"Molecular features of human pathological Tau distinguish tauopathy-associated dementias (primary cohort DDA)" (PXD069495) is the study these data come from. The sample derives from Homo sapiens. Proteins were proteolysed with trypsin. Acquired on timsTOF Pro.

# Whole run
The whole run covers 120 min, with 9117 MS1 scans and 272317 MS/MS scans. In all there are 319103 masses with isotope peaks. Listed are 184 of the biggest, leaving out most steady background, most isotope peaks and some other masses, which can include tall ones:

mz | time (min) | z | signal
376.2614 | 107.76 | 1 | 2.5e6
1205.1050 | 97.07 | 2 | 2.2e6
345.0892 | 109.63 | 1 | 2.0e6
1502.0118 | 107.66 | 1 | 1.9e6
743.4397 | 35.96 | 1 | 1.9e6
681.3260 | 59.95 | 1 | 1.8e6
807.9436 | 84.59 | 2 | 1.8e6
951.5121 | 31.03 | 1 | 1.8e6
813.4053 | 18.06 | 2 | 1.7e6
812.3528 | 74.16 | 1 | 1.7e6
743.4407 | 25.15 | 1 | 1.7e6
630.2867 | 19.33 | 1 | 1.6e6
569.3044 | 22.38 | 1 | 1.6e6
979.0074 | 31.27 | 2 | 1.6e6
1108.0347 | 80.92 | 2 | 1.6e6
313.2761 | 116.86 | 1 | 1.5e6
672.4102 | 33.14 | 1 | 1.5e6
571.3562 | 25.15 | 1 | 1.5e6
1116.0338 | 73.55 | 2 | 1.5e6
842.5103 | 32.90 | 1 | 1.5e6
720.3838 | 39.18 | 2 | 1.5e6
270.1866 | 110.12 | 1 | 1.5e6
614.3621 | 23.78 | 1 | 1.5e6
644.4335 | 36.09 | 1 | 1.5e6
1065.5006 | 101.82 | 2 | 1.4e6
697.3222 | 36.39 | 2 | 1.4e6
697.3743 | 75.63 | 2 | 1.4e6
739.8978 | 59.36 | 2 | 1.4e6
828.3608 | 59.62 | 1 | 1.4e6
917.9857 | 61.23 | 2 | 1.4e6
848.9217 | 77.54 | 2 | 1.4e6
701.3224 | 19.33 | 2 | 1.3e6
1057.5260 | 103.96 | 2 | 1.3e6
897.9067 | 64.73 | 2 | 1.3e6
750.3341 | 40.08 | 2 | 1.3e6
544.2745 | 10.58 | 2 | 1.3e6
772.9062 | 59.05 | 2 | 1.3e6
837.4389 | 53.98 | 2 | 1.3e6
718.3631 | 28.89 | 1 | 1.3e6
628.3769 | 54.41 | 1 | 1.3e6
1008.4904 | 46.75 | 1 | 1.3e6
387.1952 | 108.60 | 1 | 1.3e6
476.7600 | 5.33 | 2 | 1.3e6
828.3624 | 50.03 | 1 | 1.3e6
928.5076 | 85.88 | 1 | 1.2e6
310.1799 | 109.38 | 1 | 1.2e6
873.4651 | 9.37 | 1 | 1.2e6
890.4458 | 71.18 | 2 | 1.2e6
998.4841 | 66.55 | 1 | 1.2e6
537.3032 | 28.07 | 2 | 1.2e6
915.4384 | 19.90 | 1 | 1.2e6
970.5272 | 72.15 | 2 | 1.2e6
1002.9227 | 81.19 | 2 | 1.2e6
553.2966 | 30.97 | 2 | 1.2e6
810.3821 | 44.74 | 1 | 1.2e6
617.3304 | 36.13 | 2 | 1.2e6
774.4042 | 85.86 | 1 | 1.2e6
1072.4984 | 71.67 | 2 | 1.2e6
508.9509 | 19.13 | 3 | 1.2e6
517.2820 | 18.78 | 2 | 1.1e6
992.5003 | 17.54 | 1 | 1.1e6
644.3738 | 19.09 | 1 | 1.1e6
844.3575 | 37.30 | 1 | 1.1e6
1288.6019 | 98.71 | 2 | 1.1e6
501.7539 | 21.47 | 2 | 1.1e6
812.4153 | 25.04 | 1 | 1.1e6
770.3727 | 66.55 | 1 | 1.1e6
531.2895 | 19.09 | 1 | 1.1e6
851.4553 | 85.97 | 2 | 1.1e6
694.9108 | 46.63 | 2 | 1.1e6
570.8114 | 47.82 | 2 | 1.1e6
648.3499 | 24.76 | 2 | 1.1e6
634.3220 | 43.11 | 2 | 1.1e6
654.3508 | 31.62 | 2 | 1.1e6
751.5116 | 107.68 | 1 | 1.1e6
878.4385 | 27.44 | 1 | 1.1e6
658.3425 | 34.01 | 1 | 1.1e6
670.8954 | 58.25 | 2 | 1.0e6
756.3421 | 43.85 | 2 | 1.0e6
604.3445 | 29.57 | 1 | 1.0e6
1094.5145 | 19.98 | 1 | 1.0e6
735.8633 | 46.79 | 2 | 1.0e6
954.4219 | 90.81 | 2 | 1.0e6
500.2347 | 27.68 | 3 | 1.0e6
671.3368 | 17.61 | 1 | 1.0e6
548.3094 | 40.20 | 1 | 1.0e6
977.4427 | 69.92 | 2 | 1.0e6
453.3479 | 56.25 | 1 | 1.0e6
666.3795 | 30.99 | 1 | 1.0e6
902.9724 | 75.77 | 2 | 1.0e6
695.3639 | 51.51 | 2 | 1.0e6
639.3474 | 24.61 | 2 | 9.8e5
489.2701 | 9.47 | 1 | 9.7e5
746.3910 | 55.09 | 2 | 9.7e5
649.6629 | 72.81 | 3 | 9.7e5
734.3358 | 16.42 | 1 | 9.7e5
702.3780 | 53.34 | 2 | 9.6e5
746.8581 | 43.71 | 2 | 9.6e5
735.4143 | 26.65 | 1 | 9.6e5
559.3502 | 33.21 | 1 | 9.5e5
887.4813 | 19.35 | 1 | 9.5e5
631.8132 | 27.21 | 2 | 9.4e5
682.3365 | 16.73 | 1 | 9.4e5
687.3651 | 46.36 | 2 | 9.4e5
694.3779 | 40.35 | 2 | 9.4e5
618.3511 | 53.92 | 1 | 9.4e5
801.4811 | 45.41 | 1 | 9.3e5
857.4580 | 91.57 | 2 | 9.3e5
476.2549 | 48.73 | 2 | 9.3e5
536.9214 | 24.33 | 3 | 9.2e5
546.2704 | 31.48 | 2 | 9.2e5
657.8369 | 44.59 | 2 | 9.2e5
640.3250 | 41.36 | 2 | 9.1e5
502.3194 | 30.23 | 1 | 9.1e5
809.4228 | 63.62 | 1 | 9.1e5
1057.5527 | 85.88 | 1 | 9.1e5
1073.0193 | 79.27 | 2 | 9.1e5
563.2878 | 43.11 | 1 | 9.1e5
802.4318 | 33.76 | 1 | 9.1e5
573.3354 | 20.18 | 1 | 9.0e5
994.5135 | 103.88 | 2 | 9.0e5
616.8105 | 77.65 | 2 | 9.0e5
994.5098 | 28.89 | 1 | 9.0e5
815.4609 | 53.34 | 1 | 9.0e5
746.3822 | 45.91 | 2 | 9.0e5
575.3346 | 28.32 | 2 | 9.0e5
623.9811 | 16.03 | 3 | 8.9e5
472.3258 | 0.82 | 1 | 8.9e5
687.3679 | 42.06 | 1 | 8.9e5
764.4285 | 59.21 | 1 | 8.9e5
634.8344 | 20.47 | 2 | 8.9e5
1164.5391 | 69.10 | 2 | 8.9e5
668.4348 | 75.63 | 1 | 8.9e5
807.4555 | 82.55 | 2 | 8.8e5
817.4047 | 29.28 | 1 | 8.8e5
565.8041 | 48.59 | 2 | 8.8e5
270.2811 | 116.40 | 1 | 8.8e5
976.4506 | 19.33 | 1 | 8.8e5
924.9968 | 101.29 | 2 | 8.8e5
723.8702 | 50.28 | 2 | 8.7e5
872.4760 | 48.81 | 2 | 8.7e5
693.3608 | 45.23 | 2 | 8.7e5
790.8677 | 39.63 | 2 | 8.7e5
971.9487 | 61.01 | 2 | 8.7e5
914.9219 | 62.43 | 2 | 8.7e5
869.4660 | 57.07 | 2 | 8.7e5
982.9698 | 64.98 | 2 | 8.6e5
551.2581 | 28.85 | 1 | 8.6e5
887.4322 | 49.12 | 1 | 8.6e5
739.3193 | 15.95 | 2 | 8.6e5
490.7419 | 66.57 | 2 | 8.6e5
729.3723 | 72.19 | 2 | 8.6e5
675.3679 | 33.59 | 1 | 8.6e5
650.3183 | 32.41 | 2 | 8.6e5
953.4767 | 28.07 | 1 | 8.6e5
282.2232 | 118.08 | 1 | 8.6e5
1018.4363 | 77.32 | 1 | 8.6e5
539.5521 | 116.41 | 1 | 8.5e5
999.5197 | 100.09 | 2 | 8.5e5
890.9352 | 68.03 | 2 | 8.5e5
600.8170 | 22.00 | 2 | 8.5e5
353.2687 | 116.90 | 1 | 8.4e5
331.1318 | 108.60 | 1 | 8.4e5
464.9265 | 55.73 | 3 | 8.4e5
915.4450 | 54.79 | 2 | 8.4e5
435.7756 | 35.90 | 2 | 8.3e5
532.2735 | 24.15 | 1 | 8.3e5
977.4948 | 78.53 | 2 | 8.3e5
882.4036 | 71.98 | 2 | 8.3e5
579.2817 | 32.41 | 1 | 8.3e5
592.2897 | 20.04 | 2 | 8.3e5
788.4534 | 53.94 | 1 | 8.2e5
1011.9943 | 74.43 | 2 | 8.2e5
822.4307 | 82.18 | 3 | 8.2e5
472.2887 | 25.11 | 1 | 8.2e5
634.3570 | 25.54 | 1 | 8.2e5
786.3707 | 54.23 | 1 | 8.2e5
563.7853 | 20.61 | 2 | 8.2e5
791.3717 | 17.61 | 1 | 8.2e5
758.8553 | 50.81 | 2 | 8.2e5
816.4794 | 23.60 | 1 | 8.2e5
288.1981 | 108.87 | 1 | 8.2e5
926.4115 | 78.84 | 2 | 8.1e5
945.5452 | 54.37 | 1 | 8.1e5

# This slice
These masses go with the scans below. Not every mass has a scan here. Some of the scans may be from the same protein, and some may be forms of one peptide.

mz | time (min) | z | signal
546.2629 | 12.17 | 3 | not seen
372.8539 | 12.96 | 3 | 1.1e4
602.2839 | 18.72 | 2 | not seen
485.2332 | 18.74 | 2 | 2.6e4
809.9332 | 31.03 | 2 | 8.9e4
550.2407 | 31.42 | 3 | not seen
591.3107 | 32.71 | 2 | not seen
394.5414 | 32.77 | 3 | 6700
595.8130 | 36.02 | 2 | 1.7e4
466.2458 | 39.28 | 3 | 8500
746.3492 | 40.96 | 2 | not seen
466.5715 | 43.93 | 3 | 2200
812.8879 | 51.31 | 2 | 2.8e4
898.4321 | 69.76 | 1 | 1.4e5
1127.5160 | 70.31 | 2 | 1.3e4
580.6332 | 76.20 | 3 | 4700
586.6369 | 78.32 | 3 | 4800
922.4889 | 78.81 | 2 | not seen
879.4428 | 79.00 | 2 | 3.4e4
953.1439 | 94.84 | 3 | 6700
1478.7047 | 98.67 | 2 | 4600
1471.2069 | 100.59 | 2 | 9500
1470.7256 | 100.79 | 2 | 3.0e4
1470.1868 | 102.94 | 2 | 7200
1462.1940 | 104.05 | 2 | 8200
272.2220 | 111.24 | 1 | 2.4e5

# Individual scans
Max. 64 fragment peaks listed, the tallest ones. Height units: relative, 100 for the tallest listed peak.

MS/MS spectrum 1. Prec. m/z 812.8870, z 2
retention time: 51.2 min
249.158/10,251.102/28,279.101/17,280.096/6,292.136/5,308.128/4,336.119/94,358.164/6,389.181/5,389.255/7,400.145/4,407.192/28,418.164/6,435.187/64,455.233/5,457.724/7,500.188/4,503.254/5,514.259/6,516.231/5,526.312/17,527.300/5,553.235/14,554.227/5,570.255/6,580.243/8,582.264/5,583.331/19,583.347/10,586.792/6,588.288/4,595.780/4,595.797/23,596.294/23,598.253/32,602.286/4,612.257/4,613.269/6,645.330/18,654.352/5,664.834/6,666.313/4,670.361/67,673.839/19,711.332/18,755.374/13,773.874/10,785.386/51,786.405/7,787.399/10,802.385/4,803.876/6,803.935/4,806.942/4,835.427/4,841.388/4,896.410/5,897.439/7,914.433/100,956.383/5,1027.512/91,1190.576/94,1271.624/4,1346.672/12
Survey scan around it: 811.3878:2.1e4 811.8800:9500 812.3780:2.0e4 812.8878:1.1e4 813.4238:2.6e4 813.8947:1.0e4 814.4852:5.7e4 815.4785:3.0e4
Candidate sequences:
- DYGVYLEDSGHTLR [high]
Source protein: Peroxiredoxin-4 (PRDX4, Q13162)
Fragment matches: 251.102 (a2); 279.101 (b2); 308.128 (a3); 336.119 (b3); 358.164 (int. LED); 389.255 (y3); 407.192 (a4); 435.187 (b4); 457.724 (y8²⁺); 514.259 (y9²⁺); 526.312 (y4); 570.255 (a5); 580.243 (b5-H2O); 583.331 (y5); 586.792 (y10-H2O²⁺); 595.797 (y10²⁺); 596.294 (y10²⁺ M+1); 598.253 (b5); 645.330 (y11²⁺); 664.834 (y12-H2O²⁺); 670.361 (y6); 673.839 (y12²⁺); 711.332 (b6); 755.374 (y13²⁺); 785.386 (y7); 803.876 (p-H2O²⁺); 896.410 (y8-H2O); 914.433 (y8); 1027.512 (y9); 1190.576 (y10); 1271.624 (y11-H2O); 1346.672 (y12)

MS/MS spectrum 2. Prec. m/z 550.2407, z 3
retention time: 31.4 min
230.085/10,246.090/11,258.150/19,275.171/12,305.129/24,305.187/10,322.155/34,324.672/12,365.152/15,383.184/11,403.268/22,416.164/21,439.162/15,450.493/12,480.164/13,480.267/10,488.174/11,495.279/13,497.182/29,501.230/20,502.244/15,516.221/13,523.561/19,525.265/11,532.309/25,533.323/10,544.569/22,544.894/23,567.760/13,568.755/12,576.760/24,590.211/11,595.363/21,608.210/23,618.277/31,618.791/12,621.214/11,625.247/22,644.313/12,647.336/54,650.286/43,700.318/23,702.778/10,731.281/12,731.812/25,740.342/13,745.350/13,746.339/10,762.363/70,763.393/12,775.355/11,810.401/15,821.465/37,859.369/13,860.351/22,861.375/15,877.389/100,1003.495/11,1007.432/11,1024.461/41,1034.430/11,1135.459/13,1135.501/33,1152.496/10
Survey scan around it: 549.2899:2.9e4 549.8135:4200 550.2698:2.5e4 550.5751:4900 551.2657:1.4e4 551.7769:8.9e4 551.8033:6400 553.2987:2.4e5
Candidate sequences:
- WYM(+15.99)QFDDDEKQK [high]
Source protein: AP-2 complex subunit sigma (AP2S1, P53680)
Fragment matches: 258.150 (y2-NH3); 275.171 (y2); 322.155 (a2); 403.268 (y3); 439.162 (int. YM(+15.99)Q); 497.182 (b3); 501.230 (int. DEKQ); 532.309 (y4); 544.569 (p-NH3³⁺); 567.760 (y9-H2O²⁺); 576.760 (y9²⁺); 608.210 (b4-NH3); 618.277 (y10-CH4SO²⁺); 625.247 (b4); 647.336 (y5); 650.286 (y10²⁺); 731.812 (y11²⁺); 745.350 (y6-NH3); 762.363 (y6); 859.369 (y7-H2O); 860.351 (y7-NH3); 877.389 (y7); 1007.432 (y8-NH3); 1024.461 (y8); 1135.501 (y9-NH3); 1152.496 (y9)

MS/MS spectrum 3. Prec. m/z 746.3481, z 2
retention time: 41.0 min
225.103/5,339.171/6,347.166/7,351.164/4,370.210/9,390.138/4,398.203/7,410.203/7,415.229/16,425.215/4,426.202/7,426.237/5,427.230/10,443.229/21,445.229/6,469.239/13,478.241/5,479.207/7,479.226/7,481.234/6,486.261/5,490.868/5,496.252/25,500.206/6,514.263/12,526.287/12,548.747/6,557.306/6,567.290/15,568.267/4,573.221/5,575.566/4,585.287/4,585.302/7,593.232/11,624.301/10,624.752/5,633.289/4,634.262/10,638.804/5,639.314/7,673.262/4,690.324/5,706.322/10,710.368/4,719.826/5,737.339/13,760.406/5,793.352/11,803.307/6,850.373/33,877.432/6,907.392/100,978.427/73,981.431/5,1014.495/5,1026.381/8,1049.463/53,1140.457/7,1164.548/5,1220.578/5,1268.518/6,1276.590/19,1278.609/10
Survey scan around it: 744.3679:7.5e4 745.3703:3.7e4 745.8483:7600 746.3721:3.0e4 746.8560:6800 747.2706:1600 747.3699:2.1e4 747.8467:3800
Candidate sequences:
- SQGGLAAGGSLDMN(+0.98)GR [fairly high]
Source protein: Calcium/calmodulin-dependent protein kinase kinase 2 (CAMKK2, Q96RR4)
Fragment matches: 347.166 (y3); 415.229 (a5); 425.215 (b5-H2O); 426.202 (b5-NH3); 443.229 (b5); 496.252 (b6-H2O); 514.263 (b6); 557.306 (a7); 567.290 (b7-H2O); 568.267 (b7-NH3); 585.302 (b7); 593.232 (y5); 624.301 (b8-H2O); 638.804 (y14²⁺); 706.322 (y6); 737.339 (p-H2O²⁺); 793.352 (y7); 850.373 (y8); 907.392 (y9); 978.427 (y10); 1014.495 (b12); 1049.463 (y11); 1276.590 (y14)

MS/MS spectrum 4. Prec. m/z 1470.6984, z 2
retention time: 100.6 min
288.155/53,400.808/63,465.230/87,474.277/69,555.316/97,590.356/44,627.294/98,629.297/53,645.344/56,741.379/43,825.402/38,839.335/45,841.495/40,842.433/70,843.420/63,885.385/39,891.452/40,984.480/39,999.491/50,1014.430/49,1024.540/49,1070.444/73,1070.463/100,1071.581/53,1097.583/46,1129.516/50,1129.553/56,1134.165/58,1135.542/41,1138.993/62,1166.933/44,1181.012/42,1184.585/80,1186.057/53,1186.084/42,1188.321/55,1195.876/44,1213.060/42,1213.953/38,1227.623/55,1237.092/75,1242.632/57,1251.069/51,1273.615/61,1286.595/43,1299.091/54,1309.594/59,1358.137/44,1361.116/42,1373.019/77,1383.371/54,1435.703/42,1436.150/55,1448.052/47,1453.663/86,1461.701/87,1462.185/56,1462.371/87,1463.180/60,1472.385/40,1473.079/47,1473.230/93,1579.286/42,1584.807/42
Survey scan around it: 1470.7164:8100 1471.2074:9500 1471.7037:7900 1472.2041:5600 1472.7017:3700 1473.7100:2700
Candidate sequences:
- QVVIDGETC(+71.04)LLDILDTAGQEEYSAMR [fairly high]
Source protein: GTPase KRas (KRAS, P01116) (or a close relative)
Fragment matches: 555.316 (b5); 627.294 (y5); 741.379 (b7); 825.402 (b8-NH3); 842.433 (b8); 885.385 (y7); 1070.463 (y9); 1129.553 (b10); 1242.632 (b11); 1251.069 (y22²⁺); 1299.091 (y23-NH3²⁺); 1461.701 (p-H2O²⁺); 1462.185 (p-NH3²⁺)

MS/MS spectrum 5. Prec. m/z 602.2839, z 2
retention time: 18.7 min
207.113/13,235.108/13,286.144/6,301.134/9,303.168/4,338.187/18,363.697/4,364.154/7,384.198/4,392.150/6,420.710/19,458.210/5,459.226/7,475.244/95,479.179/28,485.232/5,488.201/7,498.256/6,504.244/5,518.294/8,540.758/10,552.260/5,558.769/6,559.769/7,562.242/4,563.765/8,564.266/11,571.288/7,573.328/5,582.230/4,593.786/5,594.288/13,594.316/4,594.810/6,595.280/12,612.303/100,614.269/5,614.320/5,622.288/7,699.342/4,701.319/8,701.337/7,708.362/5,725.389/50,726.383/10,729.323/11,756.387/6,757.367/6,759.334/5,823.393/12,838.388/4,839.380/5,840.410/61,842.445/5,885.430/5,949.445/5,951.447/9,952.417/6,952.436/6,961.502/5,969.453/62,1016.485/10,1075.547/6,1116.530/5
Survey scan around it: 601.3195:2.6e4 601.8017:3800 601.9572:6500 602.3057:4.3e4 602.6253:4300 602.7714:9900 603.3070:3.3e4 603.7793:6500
Candidate sequences:
- SFEDIHHYR [high]
Source protein: GTPase KRas (KRAS, P01116)
Fragment matches: 207.113 (a2); 235.108 (b2); 338.187 (y2); 364.154 (b3); 392.150 (int. FED); 420.710 (y6²⁺); 458.210 (y3-NH3); 475.244 (y3); 479.179 (b4); 485.232 (y7²⁺); 558.769 (y8²⁺); 594.288 (y4-H2O); 595.280 (y4-NH3); 612.303 (y4); 708.362 (y5-NH3); 725.389 (y5); 729.323 (b6); 823.393 (y6-NH3); 840.410 (y6); 951.447 (y7-H2O); 952.436 (y7-NH3); 969.453 (y7); 1116.530 (y8)

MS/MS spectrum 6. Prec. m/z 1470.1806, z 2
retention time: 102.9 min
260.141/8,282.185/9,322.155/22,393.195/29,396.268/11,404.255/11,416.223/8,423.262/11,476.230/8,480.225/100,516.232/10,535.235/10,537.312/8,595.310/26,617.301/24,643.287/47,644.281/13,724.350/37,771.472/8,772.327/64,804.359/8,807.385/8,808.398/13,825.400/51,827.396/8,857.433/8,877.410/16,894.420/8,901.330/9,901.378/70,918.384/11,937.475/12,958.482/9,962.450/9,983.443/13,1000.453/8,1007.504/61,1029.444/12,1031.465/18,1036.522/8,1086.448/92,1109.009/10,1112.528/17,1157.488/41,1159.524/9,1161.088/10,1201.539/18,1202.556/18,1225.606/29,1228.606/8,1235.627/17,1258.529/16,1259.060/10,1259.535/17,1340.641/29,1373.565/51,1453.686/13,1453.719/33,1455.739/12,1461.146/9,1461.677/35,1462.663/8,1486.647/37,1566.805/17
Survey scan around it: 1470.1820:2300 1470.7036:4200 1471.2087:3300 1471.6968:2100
Candidate sequences:
- (-17.03)-QVVIDGETC(+71.04)LLDILDTAGQEEYSAM(+15.99)R [high]
Source protein: GTPase KRas (KRAS, P01116) (or a close relative)
Fragment matches: 282.185 (a3); 322.155 (y2); 393.195 (y3); 416.223 (y4-CH4SO); 423.262 (b4); 480.225 (y4); 595.310 (b6); 643.287 (y5); 724.350 (b7); 772.327 (y6); 807.385 (b8-H2O); 825.400 (b8); 901.378 (y7); 962.450 (y17-NH3²⁺); 1029.444 (y8); 1086.448 (y9); 1112.528 (b10); 1157.488 (y10); 1201.539 (y21²⁺); 1225.606 (b11); 1258.529 (y11); 1259.060 (y22²⁺); 1259.535 (y11 M+1); 1340.641 (b12); 1373.565 (y12); 1453.719 (b13); 1461.677 (p-NH3²⁺); 1486.647 (y13); 1566.805 (b14)

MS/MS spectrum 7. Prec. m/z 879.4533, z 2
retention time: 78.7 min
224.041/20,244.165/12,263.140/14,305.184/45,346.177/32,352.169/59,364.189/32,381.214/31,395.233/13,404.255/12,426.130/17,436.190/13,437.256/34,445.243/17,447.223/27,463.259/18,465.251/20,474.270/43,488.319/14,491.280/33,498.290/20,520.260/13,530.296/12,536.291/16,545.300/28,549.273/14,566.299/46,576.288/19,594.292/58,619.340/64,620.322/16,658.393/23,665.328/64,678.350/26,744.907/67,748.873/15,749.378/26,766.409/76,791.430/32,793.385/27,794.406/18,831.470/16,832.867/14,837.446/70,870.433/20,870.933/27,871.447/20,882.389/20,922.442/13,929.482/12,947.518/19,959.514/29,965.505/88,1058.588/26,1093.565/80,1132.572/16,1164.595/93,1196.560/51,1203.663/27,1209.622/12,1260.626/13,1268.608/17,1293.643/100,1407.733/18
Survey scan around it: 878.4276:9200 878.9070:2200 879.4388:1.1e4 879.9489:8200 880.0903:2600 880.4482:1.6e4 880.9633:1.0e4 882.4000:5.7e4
Candidate sequences:
- VYTVVDEM(+15.99)FLAGEIR [high]
Source protein: AP-2 complex subunit sigma (AP2S1, P53680)
Fragment matches: 263.140 (b2); 346.177 (b3-H2O); 364.189 (b3); 445.243 (b4-H2O); 463.259 (b4); 474.270 (y4); 545.300 (y5); 658.393 (y6); 870.433 (p-H2O²⁺); 870.933 (p-NH3²⁺); 1132.572 (y10-CH4SO); 1196.560 (y10)

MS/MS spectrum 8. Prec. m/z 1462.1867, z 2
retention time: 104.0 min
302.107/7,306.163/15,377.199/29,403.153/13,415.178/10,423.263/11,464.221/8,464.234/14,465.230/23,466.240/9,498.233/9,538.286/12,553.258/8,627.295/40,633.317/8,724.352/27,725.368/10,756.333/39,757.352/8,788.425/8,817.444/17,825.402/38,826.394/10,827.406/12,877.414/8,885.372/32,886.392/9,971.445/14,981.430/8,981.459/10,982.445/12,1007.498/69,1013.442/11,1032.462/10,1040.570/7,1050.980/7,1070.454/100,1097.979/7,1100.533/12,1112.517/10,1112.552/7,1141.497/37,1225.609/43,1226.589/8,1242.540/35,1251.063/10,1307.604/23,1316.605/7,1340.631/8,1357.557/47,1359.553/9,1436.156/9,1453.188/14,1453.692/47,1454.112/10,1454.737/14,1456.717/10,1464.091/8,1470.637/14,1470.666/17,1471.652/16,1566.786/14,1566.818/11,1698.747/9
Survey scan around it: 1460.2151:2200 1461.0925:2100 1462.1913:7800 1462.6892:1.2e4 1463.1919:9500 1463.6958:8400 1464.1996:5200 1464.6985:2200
Against scan 6, this peptide measures about 15.99 Da lighter. Recurring here: scan 6's b4, b7, b8, b10, b11, b12 and b14. Moved by the same mass: that scan's y2 to 306.163, y3 to 377.199, y4 to 464.234, y5 to 627.295, y6 to 756.333.
Candidate sequences:
- (-17.03)-QVVIDGETC(+71.04)LLDILDTAGQEEYSAMR [high]
Source protein: GTPase KRas (KRAS, P01116) (or a close relative)
Fragment matches: 306.163 (y2); 377.199 (y3); 423.263 (b4); 464.234 (y4); 538.286 (b5); 627.295 (y5); 724.352 (b7); 756.333 (y6); 825.402 (b8); 885.372 (y7); 981.430 (b9-H2O); 1013.442 (y8); 1070.454 (y9); 1100.533 (y19²⁺); 1112.517 (b10); 1141.497 (y10); 1225.609 (b11); 1242.540 (y11); 1251.063 (y22²⁺); 1307.604 (y23²⁺); 1340.631 (b12); 1357.557 (y12); 1453.188 (p-H2O²⁺); 1453.692 (p-NH3²⁺); 1470.666 (y13); 1566.818 (b14); 1698.747 (y15)

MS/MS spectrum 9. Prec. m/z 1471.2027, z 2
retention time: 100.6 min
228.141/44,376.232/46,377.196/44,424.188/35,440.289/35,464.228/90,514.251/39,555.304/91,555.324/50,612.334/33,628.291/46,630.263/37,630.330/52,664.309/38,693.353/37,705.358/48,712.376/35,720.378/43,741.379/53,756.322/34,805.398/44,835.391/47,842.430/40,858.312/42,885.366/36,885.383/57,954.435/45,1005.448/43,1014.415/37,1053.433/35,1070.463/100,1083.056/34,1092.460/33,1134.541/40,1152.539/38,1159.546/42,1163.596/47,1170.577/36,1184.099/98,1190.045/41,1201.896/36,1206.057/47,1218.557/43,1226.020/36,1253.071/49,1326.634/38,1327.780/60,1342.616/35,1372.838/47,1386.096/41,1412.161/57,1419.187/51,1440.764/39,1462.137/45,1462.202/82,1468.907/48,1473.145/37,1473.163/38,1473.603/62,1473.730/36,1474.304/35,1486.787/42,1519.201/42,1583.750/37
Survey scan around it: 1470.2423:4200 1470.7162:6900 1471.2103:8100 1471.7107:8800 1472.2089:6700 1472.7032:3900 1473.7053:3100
Candidate sequences:
- QVVIDGETC(+71.04)LLDILDTAGQEEYSAMR isolated at M+1 [low]
Source protein: GTPase KRas (KRAS, P01116) (or a close relative), if the peptide is right
Fragment matches: 377.196 (y3); 440.289 (b4); 464.228 (y4); 555.304 (b5); 612.334 (b6); 741.379 (b7); 756.322 (y6); 842.430 (b8); 885.383 (y7); 1053.433 (y9-NH3); 1070.463 (y9); 1462.202 (p-NH3²⁺); 1583.750 (y14)

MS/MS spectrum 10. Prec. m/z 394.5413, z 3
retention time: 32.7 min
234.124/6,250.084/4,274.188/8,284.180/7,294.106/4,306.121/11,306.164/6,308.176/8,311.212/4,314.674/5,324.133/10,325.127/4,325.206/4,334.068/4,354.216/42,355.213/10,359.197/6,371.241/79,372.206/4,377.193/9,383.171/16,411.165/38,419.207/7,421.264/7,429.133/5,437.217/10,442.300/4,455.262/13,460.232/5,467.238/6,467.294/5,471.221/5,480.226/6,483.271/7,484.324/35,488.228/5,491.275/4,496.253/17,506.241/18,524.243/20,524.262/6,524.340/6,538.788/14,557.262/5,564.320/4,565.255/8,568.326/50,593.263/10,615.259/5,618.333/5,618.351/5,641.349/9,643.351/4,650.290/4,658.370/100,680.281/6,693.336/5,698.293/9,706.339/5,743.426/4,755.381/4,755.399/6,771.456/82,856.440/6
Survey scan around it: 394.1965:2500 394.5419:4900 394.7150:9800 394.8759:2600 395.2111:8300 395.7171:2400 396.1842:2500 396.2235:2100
Candidate sequences:
- SEGHLC(+71.04)LPVR [high]
Source protein: NAD kinase 2, mitochondrial (NADK2, Q4G0N4)
Fragment matches: 274.188 (y2); 354.216 (y3-NH3); 371.241 (y3); 411.165 (b4); 437.217 (int. EGHL); 467.294 (y4-NH3); 483.271 (y8²⁺); 484.324 (y4); 496.253 (a5); 506.241 (b5-H2O); 524.243 (b5); 538.788 (y9-H2O²⁺); 641.349 (y5-NH3); 658.370 (y5); 680.281 (b6-H2O); 698.293 (b6); 771.456 (y6)

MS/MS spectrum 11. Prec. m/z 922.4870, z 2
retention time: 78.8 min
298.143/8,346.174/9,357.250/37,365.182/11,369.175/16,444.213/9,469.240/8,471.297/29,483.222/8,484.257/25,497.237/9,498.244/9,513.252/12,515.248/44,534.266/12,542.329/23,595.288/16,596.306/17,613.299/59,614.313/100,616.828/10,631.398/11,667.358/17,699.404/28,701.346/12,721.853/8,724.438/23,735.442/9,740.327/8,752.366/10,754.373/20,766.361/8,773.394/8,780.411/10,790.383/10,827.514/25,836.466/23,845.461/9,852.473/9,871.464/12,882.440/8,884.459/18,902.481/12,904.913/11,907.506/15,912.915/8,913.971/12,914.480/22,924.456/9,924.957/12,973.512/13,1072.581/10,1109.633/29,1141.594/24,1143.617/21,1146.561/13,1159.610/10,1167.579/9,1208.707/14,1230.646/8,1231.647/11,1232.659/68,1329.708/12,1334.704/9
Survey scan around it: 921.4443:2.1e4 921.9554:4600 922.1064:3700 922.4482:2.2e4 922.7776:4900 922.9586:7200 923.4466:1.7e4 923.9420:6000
Candidate sequences: unidentified

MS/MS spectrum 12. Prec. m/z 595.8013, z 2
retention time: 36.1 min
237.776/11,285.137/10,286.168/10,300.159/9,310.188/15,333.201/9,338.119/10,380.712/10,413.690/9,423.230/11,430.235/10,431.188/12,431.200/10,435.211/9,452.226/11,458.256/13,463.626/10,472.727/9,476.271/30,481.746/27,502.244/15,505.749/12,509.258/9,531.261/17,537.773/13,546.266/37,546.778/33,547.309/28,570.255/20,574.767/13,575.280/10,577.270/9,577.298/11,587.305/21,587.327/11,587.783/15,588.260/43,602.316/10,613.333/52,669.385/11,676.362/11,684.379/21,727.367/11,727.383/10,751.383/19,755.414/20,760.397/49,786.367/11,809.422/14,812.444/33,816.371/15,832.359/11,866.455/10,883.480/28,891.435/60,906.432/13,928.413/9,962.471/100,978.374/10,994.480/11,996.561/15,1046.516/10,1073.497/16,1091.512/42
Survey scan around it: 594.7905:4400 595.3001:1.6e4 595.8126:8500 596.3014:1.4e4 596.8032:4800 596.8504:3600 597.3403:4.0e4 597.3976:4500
Candidate sequences:
- VEAMFHTLDK [high]
Source protein: Metabotropic glutamate receptor 1 (GRM1, Q13255)
Fragment matches: 300.159 (b3); 431.200 (b4); 458.256 (y4-H2O); 476.271 (y4); 481.746 (y8²⁺); 546.266 (y9²⁺); 613.333 (y5); 760.397 (y6); 816.371 (b7); 891.435 (y7); 962.471 (y8); 1073.497 (y9-H2O); 1091.512 (y9)

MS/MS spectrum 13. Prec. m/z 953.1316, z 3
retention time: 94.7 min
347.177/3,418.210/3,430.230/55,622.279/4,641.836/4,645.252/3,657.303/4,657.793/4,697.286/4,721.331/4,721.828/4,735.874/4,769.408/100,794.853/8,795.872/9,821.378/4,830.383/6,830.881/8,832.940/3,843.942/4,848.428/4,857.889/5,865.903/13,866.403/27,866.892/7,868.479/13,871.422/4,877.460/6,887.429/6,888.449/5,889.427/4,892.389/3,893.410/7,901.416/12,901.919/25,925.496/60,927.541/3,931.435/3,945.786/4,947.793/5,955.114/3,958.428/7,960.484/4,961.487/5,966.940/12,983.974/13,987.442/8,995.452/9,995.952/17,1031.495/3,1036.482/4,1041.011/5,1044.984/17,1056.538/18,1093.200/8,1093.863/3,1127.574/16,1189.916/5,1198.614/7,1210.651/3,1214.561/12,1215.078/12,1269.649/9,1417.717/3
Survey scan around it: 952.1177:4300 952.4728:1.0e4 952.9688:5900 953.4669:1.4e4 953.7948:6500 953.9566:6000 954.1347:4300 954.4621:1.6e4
Candidate sequences:
- TPHC(+71.04)FLTDQGAAQFAAAMGVPEIPGEK [fairly high]
Source protein: Isoaspartyl peptidase/L-asparaginase (ASRGL1, Q7L266)
Fragment matches: 418.210 (int. AAQF); 430.230 (y4); 657.303 (b12²⁺); 721.331 (b13²⁺); 721.828 (b13²⁺ M+1); 769.408 (y7); 821.378 (b15-H2O²⁺); 830.383 (b15²⁺); 830.881 (b15²⁺ M+1); 865.903 (b16²⁺); 868.479 (y8); 871.422 (b7); 901.416 (b17²⁺); 925.496 (y9); 958.428 (b18-NH3²⁺); 966.940 (b18²⁺); 995.452 (b19²⁺); 995.952 (b19²⁺ M+1); 1036.482 (b20-NH3²⁺); 1044.984 (b20²⁺); 1056.538 (y10); 1127.574 (y11); 1198.614 (y12); 1214.561 (b23²⁺); 1269.649 (y13)

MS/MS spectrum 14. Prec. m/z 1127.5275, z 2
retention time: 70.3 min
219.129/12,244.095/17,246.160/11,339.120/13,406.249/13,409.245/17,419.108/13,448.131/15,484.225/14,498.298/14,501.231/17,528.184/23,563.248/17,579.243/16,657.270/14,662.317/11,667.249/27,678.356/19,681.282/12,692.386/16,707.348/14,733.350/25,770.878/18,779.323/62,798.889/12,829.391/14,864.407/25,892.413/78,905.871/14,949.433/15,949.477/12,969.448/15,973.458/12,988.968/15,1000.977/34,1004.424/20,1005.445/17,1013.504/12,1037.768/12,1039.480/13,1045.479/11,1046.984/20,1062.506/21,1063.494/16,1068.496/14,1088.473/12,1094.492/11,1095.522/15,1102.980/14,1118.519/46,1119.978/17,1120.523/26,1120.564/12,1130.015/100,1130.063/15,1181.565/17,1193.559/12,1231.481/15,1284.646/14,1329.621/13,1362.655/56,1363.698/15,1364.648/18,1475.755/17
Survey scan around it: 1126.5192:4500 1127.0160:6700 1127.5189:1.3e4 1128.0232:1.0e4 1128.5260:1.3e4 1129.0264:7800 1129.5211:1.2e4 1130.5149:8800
Candidate sequences: no reliable match

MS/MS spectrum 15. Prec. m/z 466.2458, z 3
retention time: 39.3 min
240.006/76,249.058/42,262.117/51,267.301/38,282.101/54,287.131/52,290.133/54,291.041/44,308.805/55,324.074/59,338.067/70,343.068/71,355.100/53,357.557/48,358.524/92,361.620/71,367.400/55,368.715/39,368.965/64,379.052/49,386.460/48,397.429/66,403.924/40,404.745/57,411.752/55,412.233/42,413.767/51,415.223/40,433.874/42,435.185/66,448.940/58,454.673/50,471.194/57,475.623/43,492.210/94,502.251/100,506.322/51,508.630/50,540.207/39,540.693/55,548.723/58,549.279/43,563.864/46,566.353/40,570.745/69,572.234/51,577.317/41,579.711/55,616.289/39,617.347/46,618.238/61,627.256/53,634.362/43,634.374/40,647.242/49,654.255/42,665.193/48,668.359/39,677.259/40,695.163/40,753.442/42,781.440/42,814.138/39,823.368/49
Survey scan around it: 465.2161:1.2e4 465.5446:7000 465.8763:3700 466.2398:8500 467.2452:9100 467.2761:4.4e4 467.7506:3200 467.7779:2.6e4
Candidate sequences:
- ILHVNGFNPEEK [fairly high]
Source protein: Guanine nucleotide-binding protein G(olf) subunit alpha (GNAL, P38405)
Fragment matches: 502.251 (y4); 616.289 (y5); 617.347 (b6-NH3); 634.362 (b6); 753.442 (a7); 781.440 (b7)

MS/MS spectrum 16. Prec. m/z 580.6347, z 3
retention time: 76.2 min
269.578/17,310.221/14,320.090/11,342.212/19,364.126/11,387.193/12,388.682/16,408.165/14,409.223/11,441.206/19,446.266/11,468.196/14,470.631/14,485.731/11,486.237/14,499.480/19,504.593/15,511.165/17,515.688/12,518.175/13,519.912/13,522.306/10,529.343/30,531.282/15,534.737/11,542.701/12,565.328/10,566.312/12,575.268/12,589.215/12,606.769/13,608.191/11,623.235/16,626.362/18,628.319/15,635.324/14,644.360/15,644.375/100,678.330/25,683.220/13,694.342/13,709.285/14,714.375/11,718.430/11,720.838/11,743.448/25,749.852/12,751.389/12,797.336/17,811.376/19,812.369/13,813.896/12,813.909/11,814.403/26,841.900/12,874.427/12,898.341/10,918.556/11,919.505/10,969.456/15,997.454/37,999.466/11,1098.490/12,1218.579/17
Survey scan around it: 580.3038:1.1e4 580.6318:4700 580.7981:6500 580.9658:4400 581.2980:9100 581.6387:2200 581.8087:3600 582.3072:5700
Candidate sequences:
- LSLAHC(+71.04)DWVDGLALR [high]
Source protein: F-box/LRR-repeat protein 15 (FBXL15, Q9H469)
Fragment matches: 342.212 (y3-NH3); 522.306 (b5); 529.343 (y5); 626.362 (y6-H2O); 644.375 (y6); 678.330 (y11²⁺); 743.448 (y7); 811.376 (b7); 813.909 (y14²⁺); 969.456 (a8); 997.454 (b8); 1218.579 (y10)

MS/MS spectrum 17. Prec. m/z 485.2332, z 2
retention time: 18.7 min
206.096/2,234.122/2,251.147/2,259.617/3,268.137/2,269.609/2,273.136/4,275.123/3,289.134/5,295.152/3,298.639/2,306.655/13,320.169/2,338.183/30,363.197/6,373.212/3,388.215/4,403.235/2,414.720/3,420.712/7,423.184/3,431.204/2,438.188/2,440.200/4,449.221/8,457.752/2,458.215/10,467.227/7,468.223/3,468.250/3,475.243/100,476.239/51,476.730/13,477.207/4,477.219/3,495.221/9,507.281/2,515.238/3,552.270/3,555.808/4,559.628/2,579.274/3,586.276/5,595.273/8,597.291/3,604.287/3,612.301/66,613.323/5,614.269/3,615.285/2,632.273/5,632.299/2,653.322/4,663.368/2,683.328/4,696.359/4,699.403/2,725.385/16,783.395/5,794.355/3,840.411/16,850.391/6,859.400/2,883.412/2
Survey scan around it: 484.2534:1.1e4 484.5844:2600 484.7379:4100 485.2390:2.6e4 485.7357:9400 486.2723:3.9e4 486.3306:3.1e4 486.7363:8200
Against scan 5, the neutral mass is about 234.10 Da lighter. Recurring here: that scan's y2, y3, y4, y5, y6 and y6²⁺. Moved by the same mass: scan 5's b6 to 495.221 (b4 here).
Candidate sequences:
- EDIHHYR [fairly high]
Source protein: GTPase KRas (KRAS, P01116) (or a close relative)
Fragment matches: 306.655 (y4²⁺); 338.183 (y2); 363.197 (y5²⁺); 420.712 (y6²⁺); 438.188 (int. HHY); 458.215 (y3-NH3); 467.227 (a4); 475.243 (y3); 477.207 (b4-H2O); 495.221 (b4); 595.273 (y4-NH3); 612.301 (y4); 614.269 (b5-H2O); 725.385 (y5); 840.411 (y6)

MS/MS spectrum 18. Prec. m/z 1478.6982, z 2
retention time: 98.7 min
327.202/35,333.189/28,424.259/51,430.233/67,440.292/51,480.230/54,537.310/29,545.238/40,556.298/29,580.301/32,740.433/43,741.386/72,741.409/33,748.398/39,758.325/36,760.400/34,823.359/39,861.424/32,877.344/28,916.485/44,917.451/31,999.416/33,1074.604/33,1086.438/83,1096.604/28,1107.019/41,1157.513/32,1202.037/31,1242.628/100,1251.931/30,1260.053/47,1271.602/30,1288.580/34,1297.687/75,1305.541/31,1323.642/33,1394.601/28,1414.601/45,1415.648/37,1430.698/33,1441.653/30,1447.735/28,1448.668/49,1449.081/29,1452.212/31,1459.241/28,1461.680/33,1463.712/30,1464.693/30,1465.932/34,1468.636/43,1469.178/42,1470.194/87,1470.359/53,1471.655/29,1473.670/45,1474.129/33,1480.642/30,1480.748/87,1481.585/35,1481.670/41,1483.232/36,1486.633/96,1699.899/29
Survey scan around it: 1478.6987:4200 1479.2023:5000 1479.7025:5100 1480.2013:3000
Compared with scan 6, this peptide measures about 17.04 Da heavier. Recurring here: that scan's y4, y9 and y13. Moved by the same mass: that scan's b4 to 440.292, b7 to 741.386, b11 to 1242.628.
Candidate sequences:
- QVVIDGETC(+71.04)LLDILDTAGQEEYSAM(+15.99)R [fairly high]
Source protein: GTPase KRas (KRAS, P01116) (or a close relative)
Fragment matches: 327.202 (b3); 440.292 (b4); 480.230 (y4); 537.310 (b5-H2O); 741.386 (b7); 1086.438 (y9); 1242.628 (b11); 1468.636 (y13-H2O); 1470.194 (p-NH3²⁺); 1486.633 (y13)

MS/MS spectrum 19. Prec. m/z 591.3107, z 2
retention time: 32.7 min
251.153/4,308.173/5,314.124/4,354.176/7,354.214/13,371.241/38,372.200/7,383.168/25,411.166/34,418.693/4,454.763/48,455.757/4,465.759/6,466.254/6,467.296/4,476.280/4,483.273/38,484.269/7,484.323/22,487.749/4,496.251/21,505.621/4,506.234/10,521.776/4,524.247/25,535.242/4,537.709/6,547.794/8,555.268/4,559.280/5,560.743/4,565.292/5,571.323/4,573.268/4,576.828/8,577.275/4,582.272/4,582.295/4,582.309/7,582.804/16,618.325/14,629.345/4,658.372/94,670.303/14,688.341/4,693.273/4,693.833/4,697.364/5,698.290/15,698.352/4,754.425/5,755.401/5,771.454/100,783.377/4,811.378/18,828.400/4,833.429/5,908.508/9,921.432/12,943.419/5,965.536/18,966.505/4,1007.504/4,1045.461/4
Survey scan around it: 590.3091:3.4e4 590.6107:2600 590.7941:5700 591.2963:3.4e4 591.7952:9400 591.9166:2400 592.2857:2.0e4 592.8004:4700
Same neutral mass as scan 10, at another charge and at about the same time. Shared peaks include that scan's b4, b5, b6, y3, y4, y5, y6 and y8²⁺.
Candidate sequences:
- SEGHLC(+71.04)LPVR [high]
Source protein: NAD kinase 2, mitochondrial (NADK2, Q4G0N4)
Fragment matches: 251.153 (int. HL); 308.173 (int. GHL); 354.214 (y3-NH3); 371.241 (y3); 383.168 (a4); 411.166 (b4); 454.763 (y7²⁺); 467.296 (y4-NH3); 483.273 (y8²⁺); 484.323 (y4); 496.251 (a5); 506.234 (b5-H2O); 524.247 (b5); 547.794 (y9²⁺); 582.309 (p-H2O²⁺); 582.804 (p-NH3²⁺); 658.372 (y5); 670.303 (a6); 698.290 (b6); 754.425 (y6-NH3); 771.454 (y6); 811.378 (b7); 908.508 (y7); 965.536 (y8); 1007.504 (b9)

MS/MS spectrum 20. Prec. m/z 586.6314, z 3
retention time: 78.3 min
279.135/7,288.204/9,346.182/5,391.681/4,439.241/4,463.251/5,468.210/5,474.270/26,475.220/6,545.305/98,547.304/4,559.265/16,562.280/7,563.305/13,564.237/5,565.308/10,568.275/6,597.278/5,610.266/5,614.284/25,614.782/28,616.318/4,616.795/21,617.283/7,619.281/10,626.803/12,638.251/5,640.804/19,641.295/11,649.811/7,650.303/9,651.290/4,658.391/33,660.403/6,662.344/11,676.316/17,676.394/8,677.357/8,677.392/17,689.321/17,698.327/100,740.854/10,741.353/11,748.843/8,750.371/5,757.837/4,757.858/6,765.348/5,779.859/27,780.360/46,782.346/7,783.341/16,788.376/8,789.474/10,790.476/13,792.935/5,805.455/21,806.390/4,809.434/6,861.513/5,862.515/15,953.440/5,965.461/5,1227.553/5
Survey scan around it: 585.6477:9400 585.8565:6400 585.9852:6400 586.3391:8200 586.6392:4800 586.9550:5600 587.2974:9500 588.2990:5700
Same neutral mass as scan 7, at another charge and at about the same time. Recurring here: that scan's b4, y4, y5 and y6.
Candidate sequences:
- VYTVVDEM(+15.99)FLAGEIR [high]
Source protein: AP-2 complex subunit sigma (AP2S1, P53680)
Fragment matches: 288.204 (y2); 346.182 (b3-H2O); 463.251 (b4); 474.270 (y4); 545.305 (y5); 658.391 (y6); 677.357 (b6); 788.376 (b7-H2O); 805.455 (y7); 806.390 (b7); 953.440 (b8)
Probably mixed in: NGGLGHMNIALLSDLTK, 3+, precursor 585.31. Ions: 563.305 (y5); 676.394 (y6); 789.474 (y7); 965.461 (b10)

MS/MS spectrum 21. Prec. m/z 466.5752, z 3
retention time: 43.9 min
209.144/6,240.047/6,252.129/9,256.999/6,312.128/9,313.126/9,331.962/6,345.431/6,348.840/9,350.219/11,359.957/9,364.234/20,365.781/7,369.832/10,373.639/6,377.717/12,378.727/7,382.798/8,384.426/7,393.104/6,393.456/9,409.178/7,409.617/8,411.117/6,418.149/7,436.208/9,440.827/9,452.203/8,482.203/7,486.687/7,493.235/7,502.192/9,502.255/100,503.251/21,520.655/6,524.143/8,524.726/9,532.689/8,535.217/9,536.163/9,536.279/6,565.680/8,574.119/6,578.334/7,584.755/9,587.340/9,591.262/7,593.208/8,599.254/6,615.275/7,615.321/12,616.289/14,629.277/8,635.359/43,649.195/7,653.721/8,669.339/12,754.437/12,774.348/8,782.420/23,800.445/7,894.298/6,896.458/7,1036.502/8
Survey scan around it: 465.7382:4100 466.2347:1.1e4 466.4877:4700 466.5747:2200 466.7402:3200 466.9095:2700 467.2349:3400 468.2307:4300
Against scan 15, the neutral mass is about 0.99 Da heavier. The peaks in common include scan 15's y4 and y5. Shifted by that mass: that scan's b6 to 635.359, b7 to 782.420.
Candidate sequences:
- ILHVN(+0.98)GFNPEEK [medium]
Source protein: Guanine nucleotide-binding protein G(olf) subunit alpha (GNAL, P38405), if the peptide is right
Fragment matches: 350.219 (int. LHV); 364.234 (b3); 502.255 (y4); 578.334 (b5); 616.289 (y5); 635.359 (b6); 782.420 (b7); 896.458 (b8)

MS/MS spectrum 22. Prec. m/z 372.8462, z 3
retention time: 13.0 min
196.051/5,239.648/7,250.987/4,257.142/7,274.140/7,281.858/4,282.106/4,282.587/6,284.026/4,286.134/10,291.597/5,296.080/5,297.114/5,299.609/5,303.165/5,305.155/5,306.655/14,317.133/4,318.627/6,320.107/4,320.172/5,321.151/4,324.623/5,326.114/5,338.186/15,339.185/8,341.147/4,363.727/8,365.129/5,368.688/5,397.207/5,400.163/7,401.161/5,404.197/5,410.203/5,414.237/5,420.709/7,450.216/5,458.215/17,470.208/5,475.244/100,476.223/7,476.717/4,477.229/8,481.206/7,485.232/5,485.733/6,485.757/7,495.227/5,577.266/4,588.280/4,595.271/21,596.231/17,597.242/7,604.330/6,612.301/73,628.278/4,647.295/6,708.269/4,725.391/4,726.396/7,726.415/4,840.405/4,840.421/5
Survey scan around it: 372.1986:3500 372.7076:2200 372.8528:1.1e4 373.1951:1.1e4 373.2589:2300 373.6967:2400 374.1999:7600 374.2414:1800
Against scan 5, this peptide measures about 87.04 Da lighter. Recurring here: that scan's y2, y3, y4, y5, y6, y6²⁺ and y7²⁺.
Candidate sequences:
- FEDIHHYR [high]
Source protein: GTPase KRas (KRAS, P01116)
Fragment matches: 306.655 (y4²⁺); 320.172 (y2-H2O); 321.151 (y2-NH3); 338.186 (y2); 420.709 (y6²⁺); 458.215 (y3-NH3); 475.244 (y3); 476.223 (y7-H2O²⁺); 476.717 (y7-NH3²⁺); 485.232 (y7²⁺); 595.271 (y4-NH3); 612.301 (y4); 725.391 (y5); 840.405 (y6)

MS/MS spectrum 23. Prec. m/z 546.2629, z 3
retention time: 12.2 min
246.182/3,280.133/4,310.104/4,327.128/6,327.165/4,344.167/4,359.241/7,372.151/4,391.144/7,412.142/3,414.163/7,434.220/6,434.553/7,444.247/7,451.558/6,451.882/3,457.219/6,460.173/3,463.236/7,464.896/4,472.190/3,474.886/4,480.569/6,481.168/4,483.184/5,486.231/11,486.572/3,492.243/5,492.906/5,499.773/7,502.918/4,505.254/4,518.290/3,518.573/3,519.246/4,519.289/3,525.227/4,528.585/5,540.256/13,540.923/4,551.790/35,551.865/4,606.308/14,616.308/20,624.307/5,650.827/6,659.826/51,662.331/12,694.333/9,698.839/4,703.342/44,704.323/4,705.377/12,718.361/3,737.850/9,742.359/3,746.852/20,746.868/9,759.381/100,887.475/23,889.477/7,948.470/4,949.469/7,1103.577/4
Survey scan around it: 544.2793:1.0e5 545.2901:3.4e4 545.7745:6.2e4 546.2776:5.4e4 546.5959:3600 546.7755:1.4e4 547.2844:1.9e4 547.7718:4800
Candidate sequences:
- GSSSSESQKPC(+71.04)EALR [high]
Source protein: Calcium/calmodulin-dependent protein kinase kinase 2 (CAMKK2, Q96RR4)
Fragment matches: 359.241 (y3); 391.144 (int. SSSE); 444.247 (y7²⁺); 472.190 (int. PC(+71.04)EA); 540.256 (p-H2O³⁺); 551.790 (y9²⁺); 616.308 (y10²⁺); 650.827 (y11-H2O²⁺); 659.826 (y11²⁺); 662.331 (y5); 694.333 (y12-H2O²⁺); 703.342 (y12²⁺); 737.850 (y13-H2O²⁺); 742.359 (y6-NH3); 746.852 (y13²⁺); 759.381 (y6); 887.475 (y7)

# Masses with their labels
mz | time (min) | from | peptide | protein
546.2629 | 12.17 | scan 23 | GSSSSESQKPC(+71.04)EALR | CAMKK2
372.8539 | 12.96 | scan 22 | FEDIHHYR | KRAS
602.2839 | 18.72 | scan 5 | SFEDIHHYR | KRAS
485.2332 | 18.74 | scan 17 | EDIHHYR | KRAS (or a close relative)
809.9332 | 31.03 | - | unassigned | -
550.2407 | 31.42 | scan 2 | WYM(+15.99)QFDDDEKQK | AP2S1
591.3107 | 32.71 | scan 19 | SEGHLC(+71.04)LPVR | NADK2
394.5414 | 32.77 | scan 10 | SEGHLC(+71.04)LPVR | NADK2
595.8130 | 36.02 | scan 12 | VEAMFHTLDK | GRM1
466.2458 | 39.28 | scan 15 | ILHVNGFNPEEK | GNAL
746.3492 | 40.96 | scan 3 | SQGGLAAGGSLDMN(+0.98)GR | CAMKK2
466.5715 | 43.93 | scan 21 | ILHVN(+0.98)GFNPEEK (uncertain) | GNAL, if the peptide is right
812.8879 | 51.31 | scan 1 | DYGVYLEDSGHTLR | PRDX4
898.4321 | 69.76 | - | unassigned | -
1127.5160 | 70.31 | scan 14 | unassigned | -
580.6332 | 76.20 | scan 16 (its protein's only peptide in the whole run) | LSLAHC(+71.04)DWVDGLALR | FBXL15 (rests on one peptide)
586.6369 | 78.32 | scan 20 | VYTVVDEM(+15.99)FLAGEIR | AP2S1
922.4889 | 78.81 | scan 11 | unassigned | -
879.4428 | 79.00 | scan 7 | VYTVVDEM(+15.99)FLAGEIR | AP2S1
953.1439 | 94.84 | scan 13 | TPHC(+71.04)FLTDQGAAQFAAAMGVPEIPGEK | ASRGL1
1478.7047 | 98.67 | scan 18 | QVVIDGETC(+71.04)LLDILDTAGQEEYSAM(+15.99)R | KRAS (or a close relative)
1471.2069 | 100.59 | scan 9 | QVVIDGETC(+71.04)LLDILDTAGQEEYSAMR isolated at M+1 (uncertain) | KRAS (or a close relative), if the peptide is right
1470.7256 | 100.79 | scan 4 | QVVIDGETC(+71.04)LLDILDTAGQEEYSAMR | KRAS (or a close relative)
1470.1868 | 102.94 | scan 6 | (-17.03)-QVVIDGETC(+71.04)LLDILDTAGQEEYSAM(+15.99)R | KRAS (or a close relative)
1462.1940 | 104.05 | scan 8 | (-17.03)-QVVIDGETC(+71.04)LLDILDTAGQEEYSAMR | KRAS (or a close relative)
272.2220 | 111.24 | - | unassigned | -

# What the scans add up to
- Scans 2, 7 and 20: 2 peptides of AP-2 complex subunit sigma (AP2S1, P53680). These scans cover residues 19-30 and 110-124 of its 142 residues.
- Scans 3 and 23: 2 peptides of Calcium/calmodulin-dependent protein kinase kinase 2 (CAMKK2, Q96RR4). These scans cover residues 24-38 and 105-120 of its 588 residues.
- Scans 4, 5, 6, 8, 17, 18 and 22: 4 peptides of GTPase KRas (KRAS, P01116). These scans cover residues 43-68 and 89-97 of its 189 residues. 2 of the peptides could also come from a close relative. Scan 9 may belong here too.